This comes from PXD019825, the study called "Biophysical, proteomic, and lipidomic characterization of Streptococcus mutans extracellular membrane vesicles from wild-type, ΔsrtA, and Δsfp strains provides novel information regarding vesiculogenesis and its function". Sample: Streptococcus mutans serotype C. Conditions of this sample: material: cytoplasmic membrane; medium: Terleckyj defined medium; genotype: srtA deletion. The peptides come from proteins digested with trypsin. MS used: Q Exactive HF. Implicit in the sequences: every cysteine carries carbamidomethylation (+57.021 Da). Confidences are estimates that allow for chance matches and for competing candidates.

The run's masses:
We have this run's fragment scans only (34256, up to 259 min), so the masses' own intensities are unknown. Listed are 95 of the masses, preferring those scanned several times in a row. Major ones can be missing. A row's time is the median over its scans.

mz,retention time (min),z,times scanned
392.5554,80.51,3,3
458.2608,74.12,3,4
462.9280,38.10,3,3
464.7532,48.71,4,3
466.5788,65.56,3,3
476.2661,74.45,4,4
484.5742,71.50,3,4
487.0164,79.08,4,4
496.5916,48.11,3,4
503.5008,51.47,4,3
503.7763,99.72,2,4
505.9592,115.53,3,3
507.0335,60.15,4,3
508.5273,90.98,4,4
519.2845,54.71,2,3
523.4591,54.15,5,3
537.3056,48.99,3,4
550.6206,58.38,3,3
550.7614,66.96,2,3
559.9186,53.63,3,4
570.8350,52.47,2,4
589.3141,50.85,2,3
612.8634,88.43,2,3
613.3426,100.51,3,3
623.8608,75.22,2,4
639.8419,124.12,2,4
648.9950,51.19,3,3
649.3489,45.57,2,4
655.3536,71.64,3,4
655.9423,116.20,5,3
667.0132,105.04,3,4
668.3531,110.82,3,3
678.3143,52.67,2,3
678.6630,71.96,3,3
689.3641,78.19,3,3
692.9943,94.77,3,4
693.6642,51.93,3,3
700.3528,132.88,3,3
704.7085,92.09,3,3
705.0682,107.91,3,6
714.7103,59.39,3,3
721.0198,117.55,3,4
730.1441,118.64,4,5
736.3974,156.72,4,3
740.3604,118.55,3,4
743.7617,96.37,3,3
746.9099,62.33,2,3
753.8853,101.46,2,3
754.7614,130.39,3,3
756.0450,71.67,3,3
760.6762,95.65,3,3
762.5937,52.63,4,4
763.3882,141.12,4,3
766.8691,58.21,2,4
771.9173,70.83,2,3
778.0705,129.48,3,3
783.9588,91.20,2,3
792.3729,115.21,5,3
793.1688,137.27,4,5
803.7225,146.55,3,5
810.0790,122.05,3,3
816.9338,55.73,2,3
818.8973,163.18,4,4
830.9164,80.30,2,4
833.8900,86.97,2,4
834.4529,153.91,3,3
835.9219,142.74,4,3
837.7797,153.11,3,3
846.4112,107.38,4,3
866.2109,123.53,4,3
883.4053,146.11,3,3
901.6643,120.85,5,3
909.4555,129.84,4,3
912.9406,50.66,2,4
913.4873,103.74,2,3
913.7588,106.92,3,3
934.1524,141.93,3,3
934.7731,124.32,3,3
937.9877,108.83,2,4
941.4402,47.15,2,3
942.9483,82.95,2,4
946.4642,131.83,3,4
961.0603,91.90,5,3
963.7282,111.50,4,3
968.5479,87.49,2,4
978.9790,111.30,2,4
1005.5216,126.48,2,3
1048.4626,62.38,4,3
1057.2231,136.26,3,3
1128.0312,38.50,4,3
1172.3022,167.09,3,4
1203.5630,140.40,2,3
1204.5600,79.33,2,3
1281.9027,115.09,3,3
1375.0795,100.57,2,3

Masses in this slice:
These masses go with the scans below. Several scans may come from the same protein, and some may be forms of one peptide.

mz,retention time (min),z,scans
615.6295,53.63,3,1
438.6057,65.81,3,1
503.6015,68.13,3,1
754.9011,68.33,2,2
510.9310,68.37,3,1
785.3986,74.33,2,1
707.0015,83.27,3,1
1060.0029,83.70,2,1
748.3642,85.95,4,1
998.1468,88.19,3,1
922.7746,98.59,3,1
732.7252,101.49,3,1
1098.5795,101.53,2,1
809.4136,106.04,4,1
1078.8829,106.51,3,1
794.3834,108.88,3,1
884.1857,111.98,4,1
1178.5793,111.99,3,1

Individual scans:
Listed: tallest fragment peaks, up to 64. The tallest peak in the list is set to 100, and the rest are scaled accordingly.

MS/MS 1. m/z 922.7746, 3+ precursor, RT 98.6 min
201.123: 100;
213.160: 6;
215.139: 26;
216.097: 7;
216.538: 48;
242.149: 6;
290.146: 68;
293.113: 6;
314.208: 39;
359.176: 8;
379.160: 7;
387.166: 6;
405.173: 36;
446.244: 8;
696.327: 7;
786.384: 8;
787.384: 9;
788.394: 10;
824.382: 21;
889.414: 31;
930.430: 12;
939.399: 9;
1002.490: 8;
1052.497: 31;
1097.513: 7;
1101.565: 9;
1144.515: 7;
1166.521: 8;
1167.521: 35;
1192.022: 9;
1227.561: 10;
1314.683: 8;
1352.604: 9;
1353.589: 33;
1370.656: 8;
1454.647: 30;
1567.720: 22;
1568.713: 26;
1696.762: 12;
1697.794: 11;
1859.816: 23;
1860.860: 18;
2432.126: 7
Match: TVLAGSTNYYELTWDLDQYKN(deam)DR
Confidence in the match: 99%
From: Major cell-surface adhesin PAc (pac, P11657) (or a close relative)
Assignments: 201.123: b2 | 213.160: int(VL) | 215.139: int(LT) | 216.097: int(TN) | 242.149: int(LAG) | 290.146: y2 | 293.113: int(YE) | 314.208: b3 | 379.160: int(TNY) | 387.166: y3-H2O | 405.173: y3 | 696.327: y5 | 824.382: y6 | 930.430: y14^2 | 939.399: y7 | 1052.497: y8 | 1167.521: y9 | 1353.589: y10 | 1454.647: y11 | 1567.720: y12 | 1568.713: y12 M+1 | 1696.762: y13 | 1697.794: b15-NH3 | 1859.816: y14

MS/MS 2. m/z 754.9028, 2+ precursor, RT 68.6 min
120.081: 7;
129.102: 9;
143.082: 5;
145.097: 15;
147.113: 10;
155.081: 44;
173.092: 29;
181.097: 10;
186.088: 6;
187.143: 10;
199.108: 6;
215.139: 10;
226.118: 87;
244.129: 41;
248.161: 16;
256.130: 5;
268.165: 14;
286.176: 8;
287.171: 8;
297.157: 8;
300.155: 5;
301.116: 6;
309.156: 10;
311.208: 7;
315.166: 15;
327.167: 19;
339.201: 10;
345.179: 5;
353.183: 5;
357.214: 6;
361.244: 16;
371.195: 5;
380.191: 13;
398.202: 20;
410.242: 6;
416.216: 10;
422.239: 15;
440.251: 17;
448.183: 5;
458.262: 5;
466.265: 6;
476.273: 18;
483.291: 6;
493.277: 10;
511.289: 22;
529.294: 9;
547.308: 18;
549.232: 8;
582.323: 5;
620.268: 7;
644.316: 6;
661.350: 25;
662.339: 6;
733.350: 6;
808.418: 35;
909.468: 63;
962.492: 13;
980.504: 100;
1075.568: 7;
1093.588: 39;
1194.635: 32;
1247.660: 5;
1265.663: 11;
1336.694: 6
Match: ATAATLATFNADLTK
Confidence in the match: 99%
From: Major cell-surface adhesin PAc (pac, P11657) (or a close relative)
Assignments: 120.081: immonium F | 129.102: y1-H2O | 143.082: int(AA) | 145.097: a2 | 147.113: y1 | 155.081: b2-H2O | 173.092: b2 | 186.088: int(NA) | 187.143: int(TL-CO) | 215.139: int(TL) | 226.118: b3-H2O | 244.129: b3 | 248.161: y2 | 268.165: int(ATL-H2O) | 286.176: int(ATL) | 287.171: a4 | 297.157: b4-H2O | 300.155: int(ADL) | 301.116: int(NAD) | 315.166: b4 | 345.179: int(TAAT) | 357.214: int(AATL) | 361.244: y3 | 398.202: b5-H2O | 416.216: b5 | 448.183: int(FNAD) | 458.262: y4-H2O | 476.273: y4 | 511.289: b6-H2O | 529.294: b6 | 547.308: y5 | 582.323: b7-H2O | 661.350: y6 | 808.418: y7 | 909.468: y8 | 962.492: b10 | 980.504: y9 | 1075.568: y10-H2O | 1093.588: y10 | 1194.635: y11 | 1247.660: y12-H2O | 1265.663: y12

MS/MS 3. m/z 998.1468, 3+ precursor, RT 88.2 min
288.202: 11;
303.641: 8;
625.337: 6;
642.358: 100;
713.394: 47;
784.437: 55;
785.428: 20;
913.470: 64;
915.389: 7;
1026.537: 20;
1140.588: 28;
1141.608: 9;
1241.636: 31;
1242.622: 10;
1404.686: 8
Match: ITDAN(deam)GNEVTGVSVDNYTNLEAAPQEIR picked at isotope +1
Confidence in the match: 60%
Lower-ranked matches: ITDANGN(deam)EVTGVSVDNYTNLEAAPQEIR picked at isotope +1 (15%); ITDANGNEVTGVSVDNYTNLEAAPQEIR picked at isotope +2 (10%); ITDANGNEVTGVSVDN(deam)YTNLEAAPQEIR picked at isotope +1 (5%)
From: Major cell-surface adhesin PAc (pac, P11657) (or a close relative)
Assignments under the best match: 288.202: y2 | 625.337: y5-NH3 | 642.358: y5 | 713.394: y6 | 784.437: y7 | 913.470: y8 | 915.389: b9 | 1140.588: y10 | 1241.636: y11 | 1404.686: y12

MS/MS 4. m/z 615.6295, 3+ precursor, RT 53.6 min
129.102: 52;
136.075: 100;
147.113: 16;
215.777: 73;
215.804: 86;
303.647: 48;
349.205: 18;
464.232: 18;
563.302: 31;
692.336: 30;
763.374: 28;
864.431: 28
Match: SGTELTQYTTAEVDTTK
Confidence in the match: 90%
From: Major cell-surface adhesin PAc (pac, P11657)
Assignments: 129.102: y1-H2O | 136.075: immonium Y | 147.113: y1 | 349.205: y3 | 464.232: y4 | 563.302: y5 | 692.336: y6 | 763.374: y7 | 864.431: y8

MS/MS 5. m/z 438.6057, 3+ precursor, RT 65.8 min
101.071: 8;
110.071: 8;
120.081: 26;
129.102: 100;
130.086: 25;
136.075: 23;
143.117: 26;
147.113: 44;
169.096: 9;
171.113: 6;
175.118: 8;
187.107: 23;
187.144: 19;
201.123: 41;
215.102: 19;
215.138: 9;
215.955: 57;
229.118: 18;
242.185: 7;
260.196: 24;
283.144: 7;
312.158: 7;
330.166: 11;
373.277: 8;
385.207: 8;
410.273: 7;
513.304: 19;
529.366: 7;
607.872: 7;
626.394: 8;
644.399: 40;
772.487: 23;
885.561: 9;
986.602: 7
Match: VDITLKN(deam)GVIIK
Confidence in the match: 99%
From: Major cell-surface adhesin PAc (pac, P11657)
Assignments: 129.102: y1-H2O | 130.086: y1-NH3 | 147.113: y1 | 187.107: a2 | 187.144: y3^2 | 215.102: b2 | 242.185: y2-H2O | 260.196: y2 | 330.166: int(DIT) | 373.277: y3 | 385.207: int(N(deam)GVI) | 529.366: y5 | 607.872: y11^2 | 644.399: y6 | 772.487: y7 | 885.561: y8

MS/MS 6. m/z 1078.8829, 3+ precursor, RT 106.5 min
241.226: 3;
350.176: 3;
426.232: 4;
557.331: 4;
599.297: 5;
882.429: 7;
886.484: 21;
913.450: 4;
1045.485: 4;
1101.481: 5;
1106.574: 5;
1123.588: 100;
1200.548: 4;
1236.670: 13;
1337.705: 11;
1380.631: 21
Match: KDVTLTLDPADTNNVDGQTIPLNTVFNYR
Confidence in the match: 90%
From: Major cell-surface adhesin PAc (pac, P11657) (or a close relative)
Assignments: 426.232: b4-H2O | 557.331: b5 | 599.297: y4 | 886.484: b8 | 913.450: y7 | 1106.574: y9-NH3 | 1123.588: y9 | 1236.670: y10 | 1337.705: y11

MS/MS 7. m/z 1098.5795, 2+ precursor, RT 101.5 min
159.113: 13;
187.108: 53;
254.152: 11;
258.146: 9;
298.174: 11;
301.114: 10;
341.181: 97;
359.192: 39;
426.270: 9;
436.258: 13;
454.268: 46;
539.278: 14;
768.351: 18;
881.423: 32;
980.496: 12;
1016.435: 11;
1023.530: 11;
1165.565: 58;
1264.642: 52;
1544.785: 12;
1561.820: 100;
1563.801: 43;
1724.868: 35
Match: SVATIYPTVVGQVLNDGATYK
Confidence in the match: 99%
From: Major cell-surface adhesin PAc (pac, P11657) (or a close relative)
Assignments: 159.113: a2 | 187.108: b2 | 258.146: b3 | 298.174: int(PTV) | 341.181: b4-H2O | 359.192: b4 | 454.268: b5-H2O | 539.278: y5 | 768.351: y7 | 881.423: y8 | 980.496: y9 | 1165.565: y11 | 1264.642: y12 | 1544.785: y15-NH3 | 1561.820: y15 | 1724.868: y16

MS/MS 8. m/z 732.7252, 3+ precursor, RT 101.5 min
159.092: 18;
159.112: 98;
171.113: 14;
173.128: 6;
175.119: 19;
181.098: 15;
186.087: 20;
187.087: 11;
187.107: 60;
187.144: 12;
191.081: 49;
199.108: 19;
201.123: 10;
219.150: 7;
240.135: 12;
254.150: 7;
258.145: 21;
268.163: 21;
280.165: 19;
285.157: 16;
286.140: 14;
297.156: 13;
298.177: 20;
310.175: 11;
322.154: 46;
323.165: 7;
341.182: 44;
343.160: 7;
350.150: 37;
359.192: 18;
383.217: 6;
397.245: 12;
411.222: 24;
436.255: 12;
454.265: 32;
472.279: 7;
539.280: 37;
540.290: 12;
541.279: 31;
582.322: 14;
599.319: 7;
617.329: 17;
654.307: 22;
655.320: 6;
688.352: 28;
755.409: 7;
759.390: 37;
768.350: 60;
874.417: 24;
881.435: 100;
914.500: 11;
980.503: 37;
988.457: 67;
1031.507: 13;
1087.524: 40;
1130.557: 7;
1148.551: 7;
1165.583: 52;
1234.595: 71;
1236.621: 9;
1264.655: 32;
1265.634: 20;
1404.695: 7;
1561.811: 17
The same neutral mass as scan 7, at another charge and at about the same time. Recurring here: that scan's b4, y5, y7, y8, y9, y11, y12 and y15.
Match: SVATIYPTVVGQVLNDGATYK
Confidence in the match: 99%
From: Major cell-surface adhesin PAc (pac, P11657) (or a close relative)
Assignments: 159.112: a2 | 171.113: int(VA) | 173.128: int(TV-CO) | 181.098: int(PT-H2O) | 186.087: int(GQ) | 187.107: b2 | 199.108: int(PT) | 201.123: int(TV) | 240.135: b3-H2O | 258.145: b3 | 280.165: int(PTV-H2O) | 285.157: int(VGQ) | 298.177: int(PTV) | 310.175: y2 | 341.182: b4-H2O | 343.160: int(LND) | 359.192: b4 | 397.245: int(PTVV) | 411.222: y3 | 454.265: b5-H2O | 472.279: b5 | 539.280: y5 | 582.322: int(PTVVGQ) | 617.329: b6-H2O | 654.307: y6 | 768.350: y7 | 881.435: y8 | 914.500: b9-H2O | 980.503: y9 | 1148.551: y11-NH3 | 1165.583: y11 | 1264.655: y12 | 1561.811: y15
Apparently also in the isolation window: YWASLGDGIFVNDAFGTAHR (3+, m/z 733.02): 175.119: y1 | 350.150: b2 | 383.217: y3 | 541.279: y5 | 688.352: y6 | 759.390: y7 | 874.417: y8 | 988.457: y9 | 1087.524: y10 | 1234.595: y11 | 1404.695: y13

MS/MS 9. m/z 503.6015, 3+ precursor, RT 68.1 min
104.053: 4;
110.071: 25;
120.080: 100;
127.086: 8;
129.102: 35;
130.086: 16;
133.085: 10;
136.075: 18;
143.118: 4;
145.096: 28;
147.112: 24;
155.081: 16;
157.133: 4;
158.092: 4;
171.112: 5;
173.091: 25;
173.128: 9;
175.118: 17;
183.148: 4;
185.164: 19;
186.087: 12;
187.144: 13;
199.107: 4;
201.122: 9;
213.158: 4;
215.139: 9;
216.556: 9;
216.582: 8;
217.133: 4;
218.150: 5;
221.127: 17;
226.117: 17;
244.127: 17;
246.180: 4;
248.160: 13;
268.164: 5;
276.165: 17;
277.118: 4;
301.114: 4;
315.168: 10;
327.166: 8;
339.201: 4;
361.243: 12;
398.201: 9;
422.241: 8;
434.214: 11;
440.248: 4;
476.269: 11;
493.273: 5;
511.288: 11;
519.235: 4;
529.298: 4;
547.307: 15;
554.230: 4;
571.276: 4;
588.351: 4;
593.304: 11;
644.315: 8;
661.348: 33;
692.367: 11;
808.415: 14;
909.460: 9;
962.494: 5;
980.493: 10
The same neutral mass as scan 2, in a different charge state and at about the same time. The peaks in common include that scan's y2, y3, y4, y5, y6, y7, y8 and y9.
Match: ATAATLATFNADLTK
Confidence in the match: 99%
From: Major cell-surface adhesin PAc (pac, P11657) (or a close relative)
Assignments: 120.080: immonium F | 129.102: y1-H2O | 130.086: y1-NH3 | 145.096: a2 | 147.112: y1 | 155.081: b2-H2O | 158.092: int(NA-CO) | 173.091: b2 | 186.087: int(NA) | 187.144: int(TL-CO) | 215.139: int(TL) | 226.117: b3-H2O | 244.127: b3 | 248.160: y2 | 301.114: int(NAD) | 315.168: b4 | 361.243: y3 | 398.201: b5-H2O | 476.269: y4 | 511.288: b6-H2O | 529.298: b6 | 547.307: y5 | 644.315: y6-NH3 | 661.348: y6 | 808.415: y7 | 909.460: y8 | 962.494: b10 | 980.493: y9

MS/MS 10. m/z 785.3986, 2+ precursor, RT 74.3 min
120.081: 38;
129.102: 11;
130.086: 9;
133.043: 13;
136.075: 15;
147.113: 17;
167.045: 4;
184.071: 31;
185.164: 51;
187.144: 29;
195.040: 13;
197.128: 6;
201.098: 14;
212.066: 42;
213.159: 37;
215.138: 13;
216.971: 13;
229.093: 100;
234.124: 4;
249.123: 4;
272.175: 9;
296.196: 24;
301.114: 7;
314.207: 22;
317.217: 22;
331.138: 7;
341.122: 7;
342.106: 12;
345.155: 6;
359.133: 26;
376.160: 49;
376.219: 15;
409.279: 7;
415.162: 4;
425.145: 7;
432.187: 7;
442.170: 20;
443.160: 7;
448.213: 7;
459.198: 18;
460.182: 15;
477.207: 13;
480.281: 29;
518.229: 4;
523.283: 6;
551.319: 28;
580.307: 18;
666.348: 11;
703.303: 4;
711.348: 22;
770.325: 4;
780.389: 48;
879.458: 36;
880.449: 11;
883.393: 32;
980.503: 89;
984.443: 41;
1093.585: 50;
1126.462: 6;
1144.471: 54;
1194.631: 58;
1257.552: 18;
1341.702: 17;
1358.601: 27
Match: NNFTLTVNDAYGIK
Confidence in the match: 99%
From: Major cell-surface adhesin PAc (pac, P11657) (or a close relative)
Assignments: 120.081: immonium F | 129.102: y1-H2O | 130.086: y1-NH3 | 136.075: immonium Y | 147.113: y1 | 187.144: int(TL-CO) | 197.128: int(TL-H2O) | 201.098: a2 | 212.066: b2-NH3 | 215.138: int(TL) | 229.093: b2 | 249.123: int(FT) | 301.114: int(NDA) | 317.217: y3 | 359.133: b3-NH3 | 376.160: b3 | 459.198: b4-H2O | 460.182: b4-NH3 | 477.207: b4 | 480.281: y4 | 551.319: y5 | 666.348: y6 | 780.389: y7 | 879.458: y8 | 980.503: y9 | 1093.585: y10 | 1194.631: y11 | 1341.702: y12
Apparently also in the isolation window: VITLCTGDMGFSAAK (2+, m/z 785.88): 213.159: b2 | 314.207: b3 | 376.219: y4 | 523.283: y5 | 580.307: y6 | 711.348: y7 | 883.393: y9 | 984.443: y10 | 1144.471: y11 | 1257.552: y12 | 1358.601: y13

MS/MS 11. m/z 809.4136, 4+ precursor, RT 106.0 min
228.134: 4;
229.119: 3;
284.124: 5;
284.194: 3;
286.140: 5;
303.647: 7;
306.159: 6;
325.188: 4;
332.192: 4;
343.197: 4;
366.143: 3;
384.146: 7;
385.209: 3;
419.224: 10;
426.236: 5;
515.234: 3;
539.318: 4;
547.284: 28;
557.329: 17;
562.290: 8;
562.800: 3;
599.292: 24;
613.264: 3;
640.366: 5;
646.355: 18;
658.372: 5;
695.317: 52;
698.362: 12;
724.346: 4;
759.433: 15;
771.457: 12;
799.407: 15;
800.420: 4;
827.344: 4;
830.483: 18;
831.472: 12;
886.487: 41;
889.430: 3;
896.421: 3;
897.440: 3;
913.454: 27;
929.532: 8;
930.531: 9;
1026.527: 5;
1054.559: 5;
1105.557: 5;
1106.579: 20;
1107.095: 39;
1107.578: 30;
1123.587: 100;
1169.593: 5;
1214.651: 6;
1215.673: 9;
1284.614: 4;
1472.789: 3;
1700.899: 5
The same neutral mass as scan 6, at another charge and at about the same time. Shared peaks include that scan's b5, b8, y4, y7 and y9.
Match: KDVTLTLDPADTNNVDGQTIPLNTVFNYR
Confidence in the match: 90%
From: Major cell-surface adhesin PAc (pac, P11657) (or a close relative)
Assignments: 228.134: int(LN) | 229.119: int(LD) | 284.124: int(DPA) | 325.188: b3-H2O | 343.197: b3 | 426.236: b4-H2O | 539.318: b5-H2O | 557.329: b5 | 562.290: y9^2 | 599.292: y4 | 640.366: b6-H2O | 658.372: b6 | 698.362: y5 | 771.457: b7 | 799.407: y6 | 886.487: b8 | 896.421: y7-NH3 | 913.454: y7 | 1026.527: y8 | 1054.559: b10 | 1105.557: y9-H2O | 1123.587: y9 | 1169.593: b11
Apparently also in the isolation window: VLDGLNLDIEKGEVVALVGASGAGK (3+, m/z 808.78): 332.192: y4 | 385.209: b4 | 419.224: y5 | 547.284: y7 | 759.433: y9

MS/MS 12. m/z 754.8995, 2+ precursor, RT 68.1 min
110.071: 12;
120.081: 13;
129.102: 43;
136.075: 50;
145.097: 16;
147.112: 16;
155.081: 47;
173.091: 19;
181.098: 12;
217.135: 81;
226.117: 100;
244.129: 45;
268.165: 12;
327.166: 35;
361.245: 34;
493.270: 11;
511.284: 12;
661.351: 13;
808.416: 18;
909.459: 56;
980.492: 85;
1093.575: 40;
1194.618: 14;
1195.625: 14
Same neutral mass as scan 9, in a different charge state and at about the same time. Shared peaks include scan 9's b2, b3, y1, y3, y6, y7, y8 and y9.
Match: ATAATLATFNADLTK
Confidence in the match: 99%
From: Major cell-surface adhesin PAc (pac, P11657) (or a close relative)
Assignments: 120.081: immonium F | 129.102: y1-H2O | 145.097: a2 | 147.112: y1 | 155.081: b2-H2O | 173.091: b2 | 226.117: b3-H2O | 244.129: b3 | 361.245: y3 | 511.284: b6-H2O | 661.351: y6 | 808.416: y7 | 909.459: y8 | 980.492: y9 | 1093.575: y10 | 1194.618: y11 | 1195.625: y11 M+1

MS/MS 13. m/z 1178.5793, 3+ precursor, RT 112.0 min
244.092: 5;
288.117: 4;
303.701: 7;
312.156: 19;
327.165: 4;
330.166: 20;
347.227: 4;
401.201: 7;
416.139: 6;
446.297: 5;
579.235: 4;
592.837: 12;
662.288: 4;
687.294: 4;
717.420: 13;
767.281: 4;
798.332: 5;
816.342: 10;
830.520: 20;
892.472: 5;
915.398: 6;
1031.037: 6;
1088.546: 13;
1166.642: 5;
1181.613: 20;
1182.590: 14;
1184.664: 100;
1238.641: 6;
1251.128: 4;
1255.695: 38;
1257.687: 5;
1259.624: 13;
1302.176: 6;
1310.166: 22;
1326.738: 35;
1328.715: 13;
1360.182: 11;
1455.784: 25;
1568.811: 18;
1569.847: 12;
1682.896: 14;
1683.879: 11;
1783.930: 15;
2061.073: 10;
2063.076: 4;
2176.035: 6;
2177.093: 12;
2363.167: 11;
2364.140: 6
Match: ITDAN(deam)GNEVTGVSVDNYTNLEAAPQEIRDVLSK
Confidence in the match: 70%
Lower-ranked matches: ITDANGN(deam)EVTGVSVDNYTNLEAAPQEIRDVLSK (25%)
From: Major cell-surface adhesin PAc (pac, P11657) (or a close relative)
Assignments under the best match: 244.092: int(NE) | 288.117: int(TDA) | 312.156: b3-H2O | 330.166: b3 | 347.227: y3 | 401.201: b4 | 416.139: int(N(deam)GNE) | 446.297: y4 | 592.837: y10^2 | 687.294: b7 | 717.420: y6 | 798.332: b8-H2O | 816.342: b8 | 830.520: y7 | 892.472: y16^2 | 915.398: b9 | 1031.037: y18^2 | 1088.546: y19^2 | 1166.642: y10-H2O | 1181.613: y21^2 | 1184.664: y10 | 1251.128: y23-NH3^2 | 1255.695: y11 | 1259.624: y23^2 | 1310.166: y24^2 | 1326.738: y12 | 1455.784: y13 | 1682.896: y15 | 1783.930: y16 | 2061.073: y18

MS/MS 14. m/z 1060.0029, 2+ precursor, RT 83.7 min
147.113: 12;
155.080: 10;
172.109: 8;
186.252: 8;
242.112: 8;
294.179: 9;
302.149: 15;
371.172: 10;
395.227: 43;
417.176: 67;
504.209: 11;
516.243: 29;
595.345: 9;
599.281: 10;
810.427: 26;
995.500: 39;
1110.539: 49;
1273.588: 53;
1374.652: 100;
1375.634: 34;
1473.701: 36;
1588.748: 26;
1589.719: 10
Match: AASPGFDVTYDNATNTVTFK
Confidence in the match: 99%
From: Major cell-surface adhesin PAc (pac, P11657) (or a close relative)
Assignments: 147.113: y1 | 155.080: int(PG) | 242.112: int(SPG) | 294.179: y2 | 302.149: int(PGF) | 395.227: y3 | 417.176: int(PGFD) | 516.243: int(PGFDV) | 595.345: y5 | 810.427: y7 | 995.500: y9 | 1110.539: y10 | 1273.588: y11 | 1374.652: y12 | 1473.701: y13 | 1588.748: y14

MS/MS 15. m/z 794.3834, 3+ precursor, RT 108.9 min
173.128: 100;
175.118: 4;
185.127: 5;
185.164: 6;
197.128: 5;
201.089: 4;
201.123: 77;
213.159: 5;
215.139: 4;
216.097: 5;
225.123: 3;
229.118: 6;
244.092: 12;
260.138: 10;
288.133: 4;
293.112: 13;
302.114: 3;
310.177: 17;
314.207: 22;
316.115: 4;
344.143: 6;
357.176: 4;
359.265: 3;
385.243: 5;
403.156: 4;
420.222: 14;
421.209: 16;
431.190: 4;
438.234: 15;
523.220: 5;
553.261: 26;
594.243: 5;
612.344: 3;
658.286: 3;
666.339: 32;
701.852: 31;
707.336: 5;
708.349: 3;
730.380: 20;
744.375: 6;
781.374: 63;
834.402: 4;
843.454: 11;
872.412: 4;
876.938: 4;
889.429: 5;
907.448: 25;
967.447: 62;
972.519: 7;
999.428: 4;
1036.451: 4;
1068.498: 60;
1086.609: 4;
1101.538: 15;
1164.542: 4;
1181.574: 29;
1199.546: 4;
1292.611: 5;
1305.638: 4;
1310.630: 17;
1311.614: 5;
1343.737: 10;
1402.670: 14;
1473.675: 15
Match: TVLAGSTNYYELTWDLDQYK picked at isotope +1
Confidence in the match: 99%
From: Major cell-surface adhesin PAc (pac, P11657) (or a close relative)
Assignments: 173.128: a2 | 185.127: int(LA) | 185.164: int(VL-CO) | 197.128: int(LT-H2O) | 201.123: b2 | 213.159: int(VL) | 215.139: int(LT) | 216.097: int(TN) | 229.118: int(DL) | 244.092: int(DQ) | 260.138: int(TW-CO) | 288.133: int(TW) | 293.112: int(YE) | 302.114: int(WD) | 310.177: y2 | 314.207: b3 | 344.143: int(DLD) | 357.176: int(LDQ) | 385.243: b4 | 420.222: y3-H2O | 421.209: y3-NH3 | 438.234: y3 | 553.261: y4 | 612.344: b7-H2O | 666.339: y5 | 744.375: b8 | 781.374: y6 | 889.429: b9-H2O | 907.448: b9 | 967.447: y7 | 1068.498: y8 | 1164.542: y9-NH3 | 1181.574: y9 | 1199.546: b11 | 1292.611: y10-H2O | 1310.630: y10 | 1473.675: y11

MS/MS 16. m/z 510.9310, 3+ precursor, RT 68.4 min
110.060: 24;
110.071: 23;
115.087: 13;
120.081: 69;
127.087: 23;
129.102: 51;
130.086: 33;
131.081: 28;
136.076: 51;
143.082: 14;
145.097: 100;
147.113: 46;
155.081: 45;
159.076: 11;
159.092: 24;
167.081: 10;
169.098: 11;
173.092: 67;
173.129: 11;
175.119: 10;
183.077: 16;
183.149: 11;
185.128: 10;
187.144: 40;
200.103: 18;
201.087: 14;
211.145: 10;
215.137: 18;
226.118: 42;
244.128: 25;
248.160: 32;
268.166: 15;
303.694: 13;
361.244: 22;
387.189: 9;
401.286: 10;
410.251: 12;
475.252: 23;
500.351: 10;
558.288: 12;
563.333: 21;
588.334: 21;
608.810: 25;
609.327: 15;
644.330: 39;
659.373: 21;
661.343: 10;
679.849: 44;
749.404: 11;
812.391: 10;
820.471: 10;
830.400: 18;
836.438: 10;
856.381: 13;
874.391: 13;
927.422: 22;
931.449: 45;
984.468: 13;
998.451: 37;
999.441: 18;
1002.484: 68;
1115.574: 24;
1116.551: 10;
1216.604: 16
Against scan 2, the neutral mass is about 21.98 Da heavier. Shared peaks include that scan's b2, b3, y1, y2 and y3. Shifted by that mass: that scan's y7 to 830.400, y8 to 931.449, y9 to 1002.484, y10 to 1115.574.
Match: ATAATLATFNADLTK plus a sodium ion in place of a proton (+21.982 Da), site not determined
Confidence in the match: 90%
From: Major cell-surface adhesin PAc (pac, P11657) (or a close relative)
Assignments: 115.087: int(AA-CO) | 120.081: immonium F | 129.102: y1-H2O | 130.086: y1-NH3 | 143.082: int(AA) | 145.097: a2 | 147.113: y1 | 155.081: b2-H2O | 173.092: b2 | 185.128: int(LA) | 187.144: int(TL-CO) | 215.137: int(TL) | 226.118: b3-H2O | 244.128: b3 | 248.160: y2 | 361.244: y3 | 558.288: y10^2 | 608.810: y11^2 | 644.330: y12^2 | 679.849: y13^2 | 812.391: y7-H2O | 830.400: y7 | 931.449: y8 | 984.468: y9-H2O | 1002.484: y9 | 1115.574: y10

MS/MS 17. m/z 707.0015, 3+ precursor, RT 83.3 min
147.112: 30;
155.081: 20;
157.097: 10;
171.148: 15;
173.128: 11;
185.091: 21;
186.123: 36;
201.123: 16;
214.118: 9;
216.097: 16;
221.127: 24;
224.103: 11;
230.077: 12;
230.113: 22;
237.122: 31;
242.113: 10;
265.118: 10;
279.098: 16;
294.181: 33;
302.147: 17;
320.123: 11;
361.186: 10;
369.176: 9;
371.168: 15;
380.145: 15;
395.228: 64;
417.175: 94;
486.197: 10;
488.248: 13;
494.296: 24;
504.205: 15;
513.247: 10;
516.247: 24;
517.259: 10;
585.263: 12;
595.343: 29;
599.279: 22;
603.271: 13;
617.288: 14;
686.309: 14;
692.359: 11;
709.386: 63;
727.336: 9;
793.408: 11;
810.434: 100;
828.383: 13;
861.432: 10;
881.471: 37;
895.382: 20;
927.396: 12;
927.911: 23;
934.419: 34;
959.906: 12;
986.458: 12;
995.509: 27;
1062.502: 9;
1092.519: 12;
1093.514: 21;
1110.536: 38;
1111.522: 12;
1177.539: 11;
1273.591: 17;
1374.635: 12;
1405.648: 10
The same neutral mass as scan 14, at another charge and at about the same time. The peaks in common include scan 14's y1, y2, y3, y5, y7, y9, y10 and y11.
Match: AASPGFDVTYDNATNTVTFK
Confidence in the match: 99%
From: Major cell-surface adhesin PAc (pac, P11657) (or a close relative)
Assignments: 147.112: y1 | 155.081: int(PG) | 157.097: int(SP-CO) | 173.128: int(VT-CO) | 185.091: int(SP) | 201.123: int(VT) | 216.097: int(TN) | 224.103: int(SPG-H2O) | 230.077: int(DN) | 230.113: b3 | 237.122: int(TY-CO) | 242.113: int(SPG) | 265.118: int(TY) | 279.098: int(YD) | 294.181: y2 | 302.147: int(PGF) | 320.123: int(GFD) | 380.145: int(TYD) | 395.228: y3 | 417.175: int(PGFD) | 494.296: y4 | 513.247: b6-H2O | 516.247: int(PGFDV) | 595.343: y5 | 617.288: int(PGFDVT) | 692.359: y6-NH3 | 709.386: y6 | 727.336: b8-H2O | 793.408: y7-NH3 | 810.434: y7 | 828.383: b9-H2O | 881.471: y8 | 995.509: y9 | 1092.519: y10-H2O | 1093.514: y10-NH3 | 1110.536: y10 | 1273.591: y11

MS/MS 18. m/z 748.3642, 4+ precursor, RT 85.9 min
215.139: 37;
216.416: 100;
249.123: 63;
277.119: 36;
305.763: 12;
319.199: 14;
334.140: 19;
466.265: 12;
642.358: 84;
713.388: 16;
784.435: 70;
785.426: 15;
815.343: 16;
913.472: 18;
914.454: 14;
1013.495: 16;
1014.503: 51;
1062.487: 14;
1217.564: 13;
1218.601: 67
Match: ITDANGNEVTGVSVDNYTNLEAAPQEIR
Confidence in the match: 60%
Lower-ranked matches: something unlisted (40%)
From: Major cell-surface adhesin PAc (pac, P11657) (or a close relative), if the peptide is right
Assignments: 215.139: b2 | 642.358: y5 | 713.388: y6 | 784.435: y7 | 815.343: b8 | 913.472: y8

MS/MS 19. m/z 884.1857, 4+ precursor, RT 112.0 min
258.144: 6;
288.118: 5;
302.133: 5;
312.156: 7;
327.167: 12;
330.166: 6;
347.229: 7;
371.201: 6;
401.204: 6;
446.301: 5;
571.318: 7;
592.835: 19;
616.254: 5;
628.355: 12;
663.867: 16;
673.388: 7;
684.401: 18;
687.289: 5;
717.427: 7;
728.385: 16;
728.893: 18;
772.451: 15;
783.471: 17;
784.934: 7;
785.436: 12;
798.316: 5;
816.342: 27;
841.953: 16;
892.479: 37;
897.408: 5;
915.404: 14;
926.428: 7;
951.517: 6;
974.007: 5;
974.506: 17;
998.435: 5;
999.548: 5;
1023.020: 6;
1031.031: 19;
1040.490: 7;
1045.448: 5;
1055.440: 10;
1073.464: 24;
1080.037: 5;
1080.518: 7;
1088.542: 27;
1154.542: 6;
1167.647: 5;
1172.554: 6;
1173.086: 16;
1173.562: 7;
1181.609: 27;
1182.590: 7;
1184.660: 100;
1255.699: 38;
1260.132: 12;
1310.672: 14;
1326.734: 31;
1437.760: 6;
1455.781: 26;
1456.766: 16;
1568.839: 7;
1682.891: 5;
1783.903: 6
Match: ITDAN(deam)GNEVTGVSVDNYTNLEAAPQEIRDVLSK
Confidence in the match: 75%
Lower-ranked matches: ITDANGN(deam)EVTGVSVDNYTNLEAAPQEIRDVLSK (20%)
From: Major cell-surface adhesin PAc (pac, P11657) (or a close relative)
Assignments under the best match: 258.144: int(VTG) | 288.118: int(TDA) | 302.133: int(SVD) | 312.156: b3-H2O | 330.166: b3 | 347.229: y3 | 371.201: int(RDV) | 401.204: b4 | 446.301: y4 | 592.835: y10^2 | 628.355: y11^2 | 663.867: y12^2 | 687.289: b7 | 717.427: y6 | 728.385: y13^2 | 784.934: y14^2 | 785.436: y14^2 M+1 | 798.316: b8-H2O | 816.342: b8 | 841.953: y15^2 | 892.479: y16^2 | 897.408: b9-H2O | 915.404: b9 | 974.007: y17^2 | 998.435: b10-H2O | 1031.031: y18^2 | 1073.464: b11 | 1080.037: y19-NH3^2 | 1088.542: y19^2 | 1154.542: b12-H2O | 1167.647: y10-NH3 | 1172.554: b12 | 1173.086: y21-NH3^2 | 1173.562: b12 M+1 | 1181.609: y21^2 | 1184.660: y10 | 1255.699: y11 | 1326.734: y12 | 1437.760: y13-H2O | 1455.781: y13 | 1568.839: y14 | 1682.891: y15

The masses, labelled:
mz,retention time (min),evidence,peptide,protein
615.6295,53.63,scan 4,SGTELTQYTTAEVDTTK,pac
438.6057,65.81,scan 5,VDITLKN(deam)GVIIK,pac
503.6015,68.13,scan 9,ATAATLATFNADLTK,pac (or a close relative)
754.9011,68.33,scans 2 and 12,ATAATLATFNADLTK,pac (or a close relative)
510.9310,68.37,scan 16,"ATAATLATFNADLTK and a sodium ion in place of a proton (+21.982 Da), position not fixed by the fragments",pac (or a close relative)
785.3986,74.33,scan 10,NNFTLTVNDAYGIK,pac (or a close relative)
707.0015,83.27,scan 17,AASPGFDVTYDNATNTVTFK,pac (or a close relative)
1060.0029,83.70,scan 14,AASPGFDVTYDNATNTVTFK,pac (or a close relative)
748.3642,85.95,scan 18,ITDANGNEVTGVSVDNYTNLEAAPQEIR (uncertain),"pac (or a close relative), if the peptide is right"
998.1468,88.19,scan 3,ITDAN(deam)GNEVTGVSVDNYTNLEAAPQEIR picked at isotope +1 (uncertain),pac (or a close relative)
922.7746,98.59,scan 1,TVLAGSTNYYELTWDLDQYKN(deam)DR,pac (or a close relative)
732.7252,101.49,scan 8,SVATIYPTVVGQVLNDGATYK,pac (or a close relative)
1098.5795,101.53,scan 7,SVATIYPTVVGQVLNDGATYK,pac (or a close relative)
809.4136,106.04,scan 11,KDVTLTLDPADTNNVDGQTIPLNTVFNYR,pac (or a close relative)
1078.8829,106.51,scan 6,KDVTLTLDPADTNNVDGQTIPLNTVFNYR,pac (or a close relative)
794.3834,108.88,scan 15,TVLAGSTNYYELTWDLDQYK picked at isotope +1,pac (or a close relative)
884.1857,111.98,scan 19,ITDAN(deam)GNEVTGVSVDNYTNLEAAPQEIRDVLSK (site uncertain),pac (or a close relative)
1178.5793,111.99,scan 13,ITDAN(deam)GNEVTGVSVDNYTNLEAAPQEIRDVLSK (site uncertain),pac (or a close relative)

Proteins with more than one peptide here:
- Scans 1, 2, 3, 4, 5, 6, 7, 8, 9, 10, 11, 12, 13, 14, 15, 16, 17 and 19: 11 peptides of Major cell-surface adhesin PAc (pac, P11657). These scans cover residues 1064-1133, 1174-1196, 1226-1258, 1337-1365 and 1405-1433 of its 1565 residues. 9 of the peptides could also come from a close relative. Scan 18 may belong here too.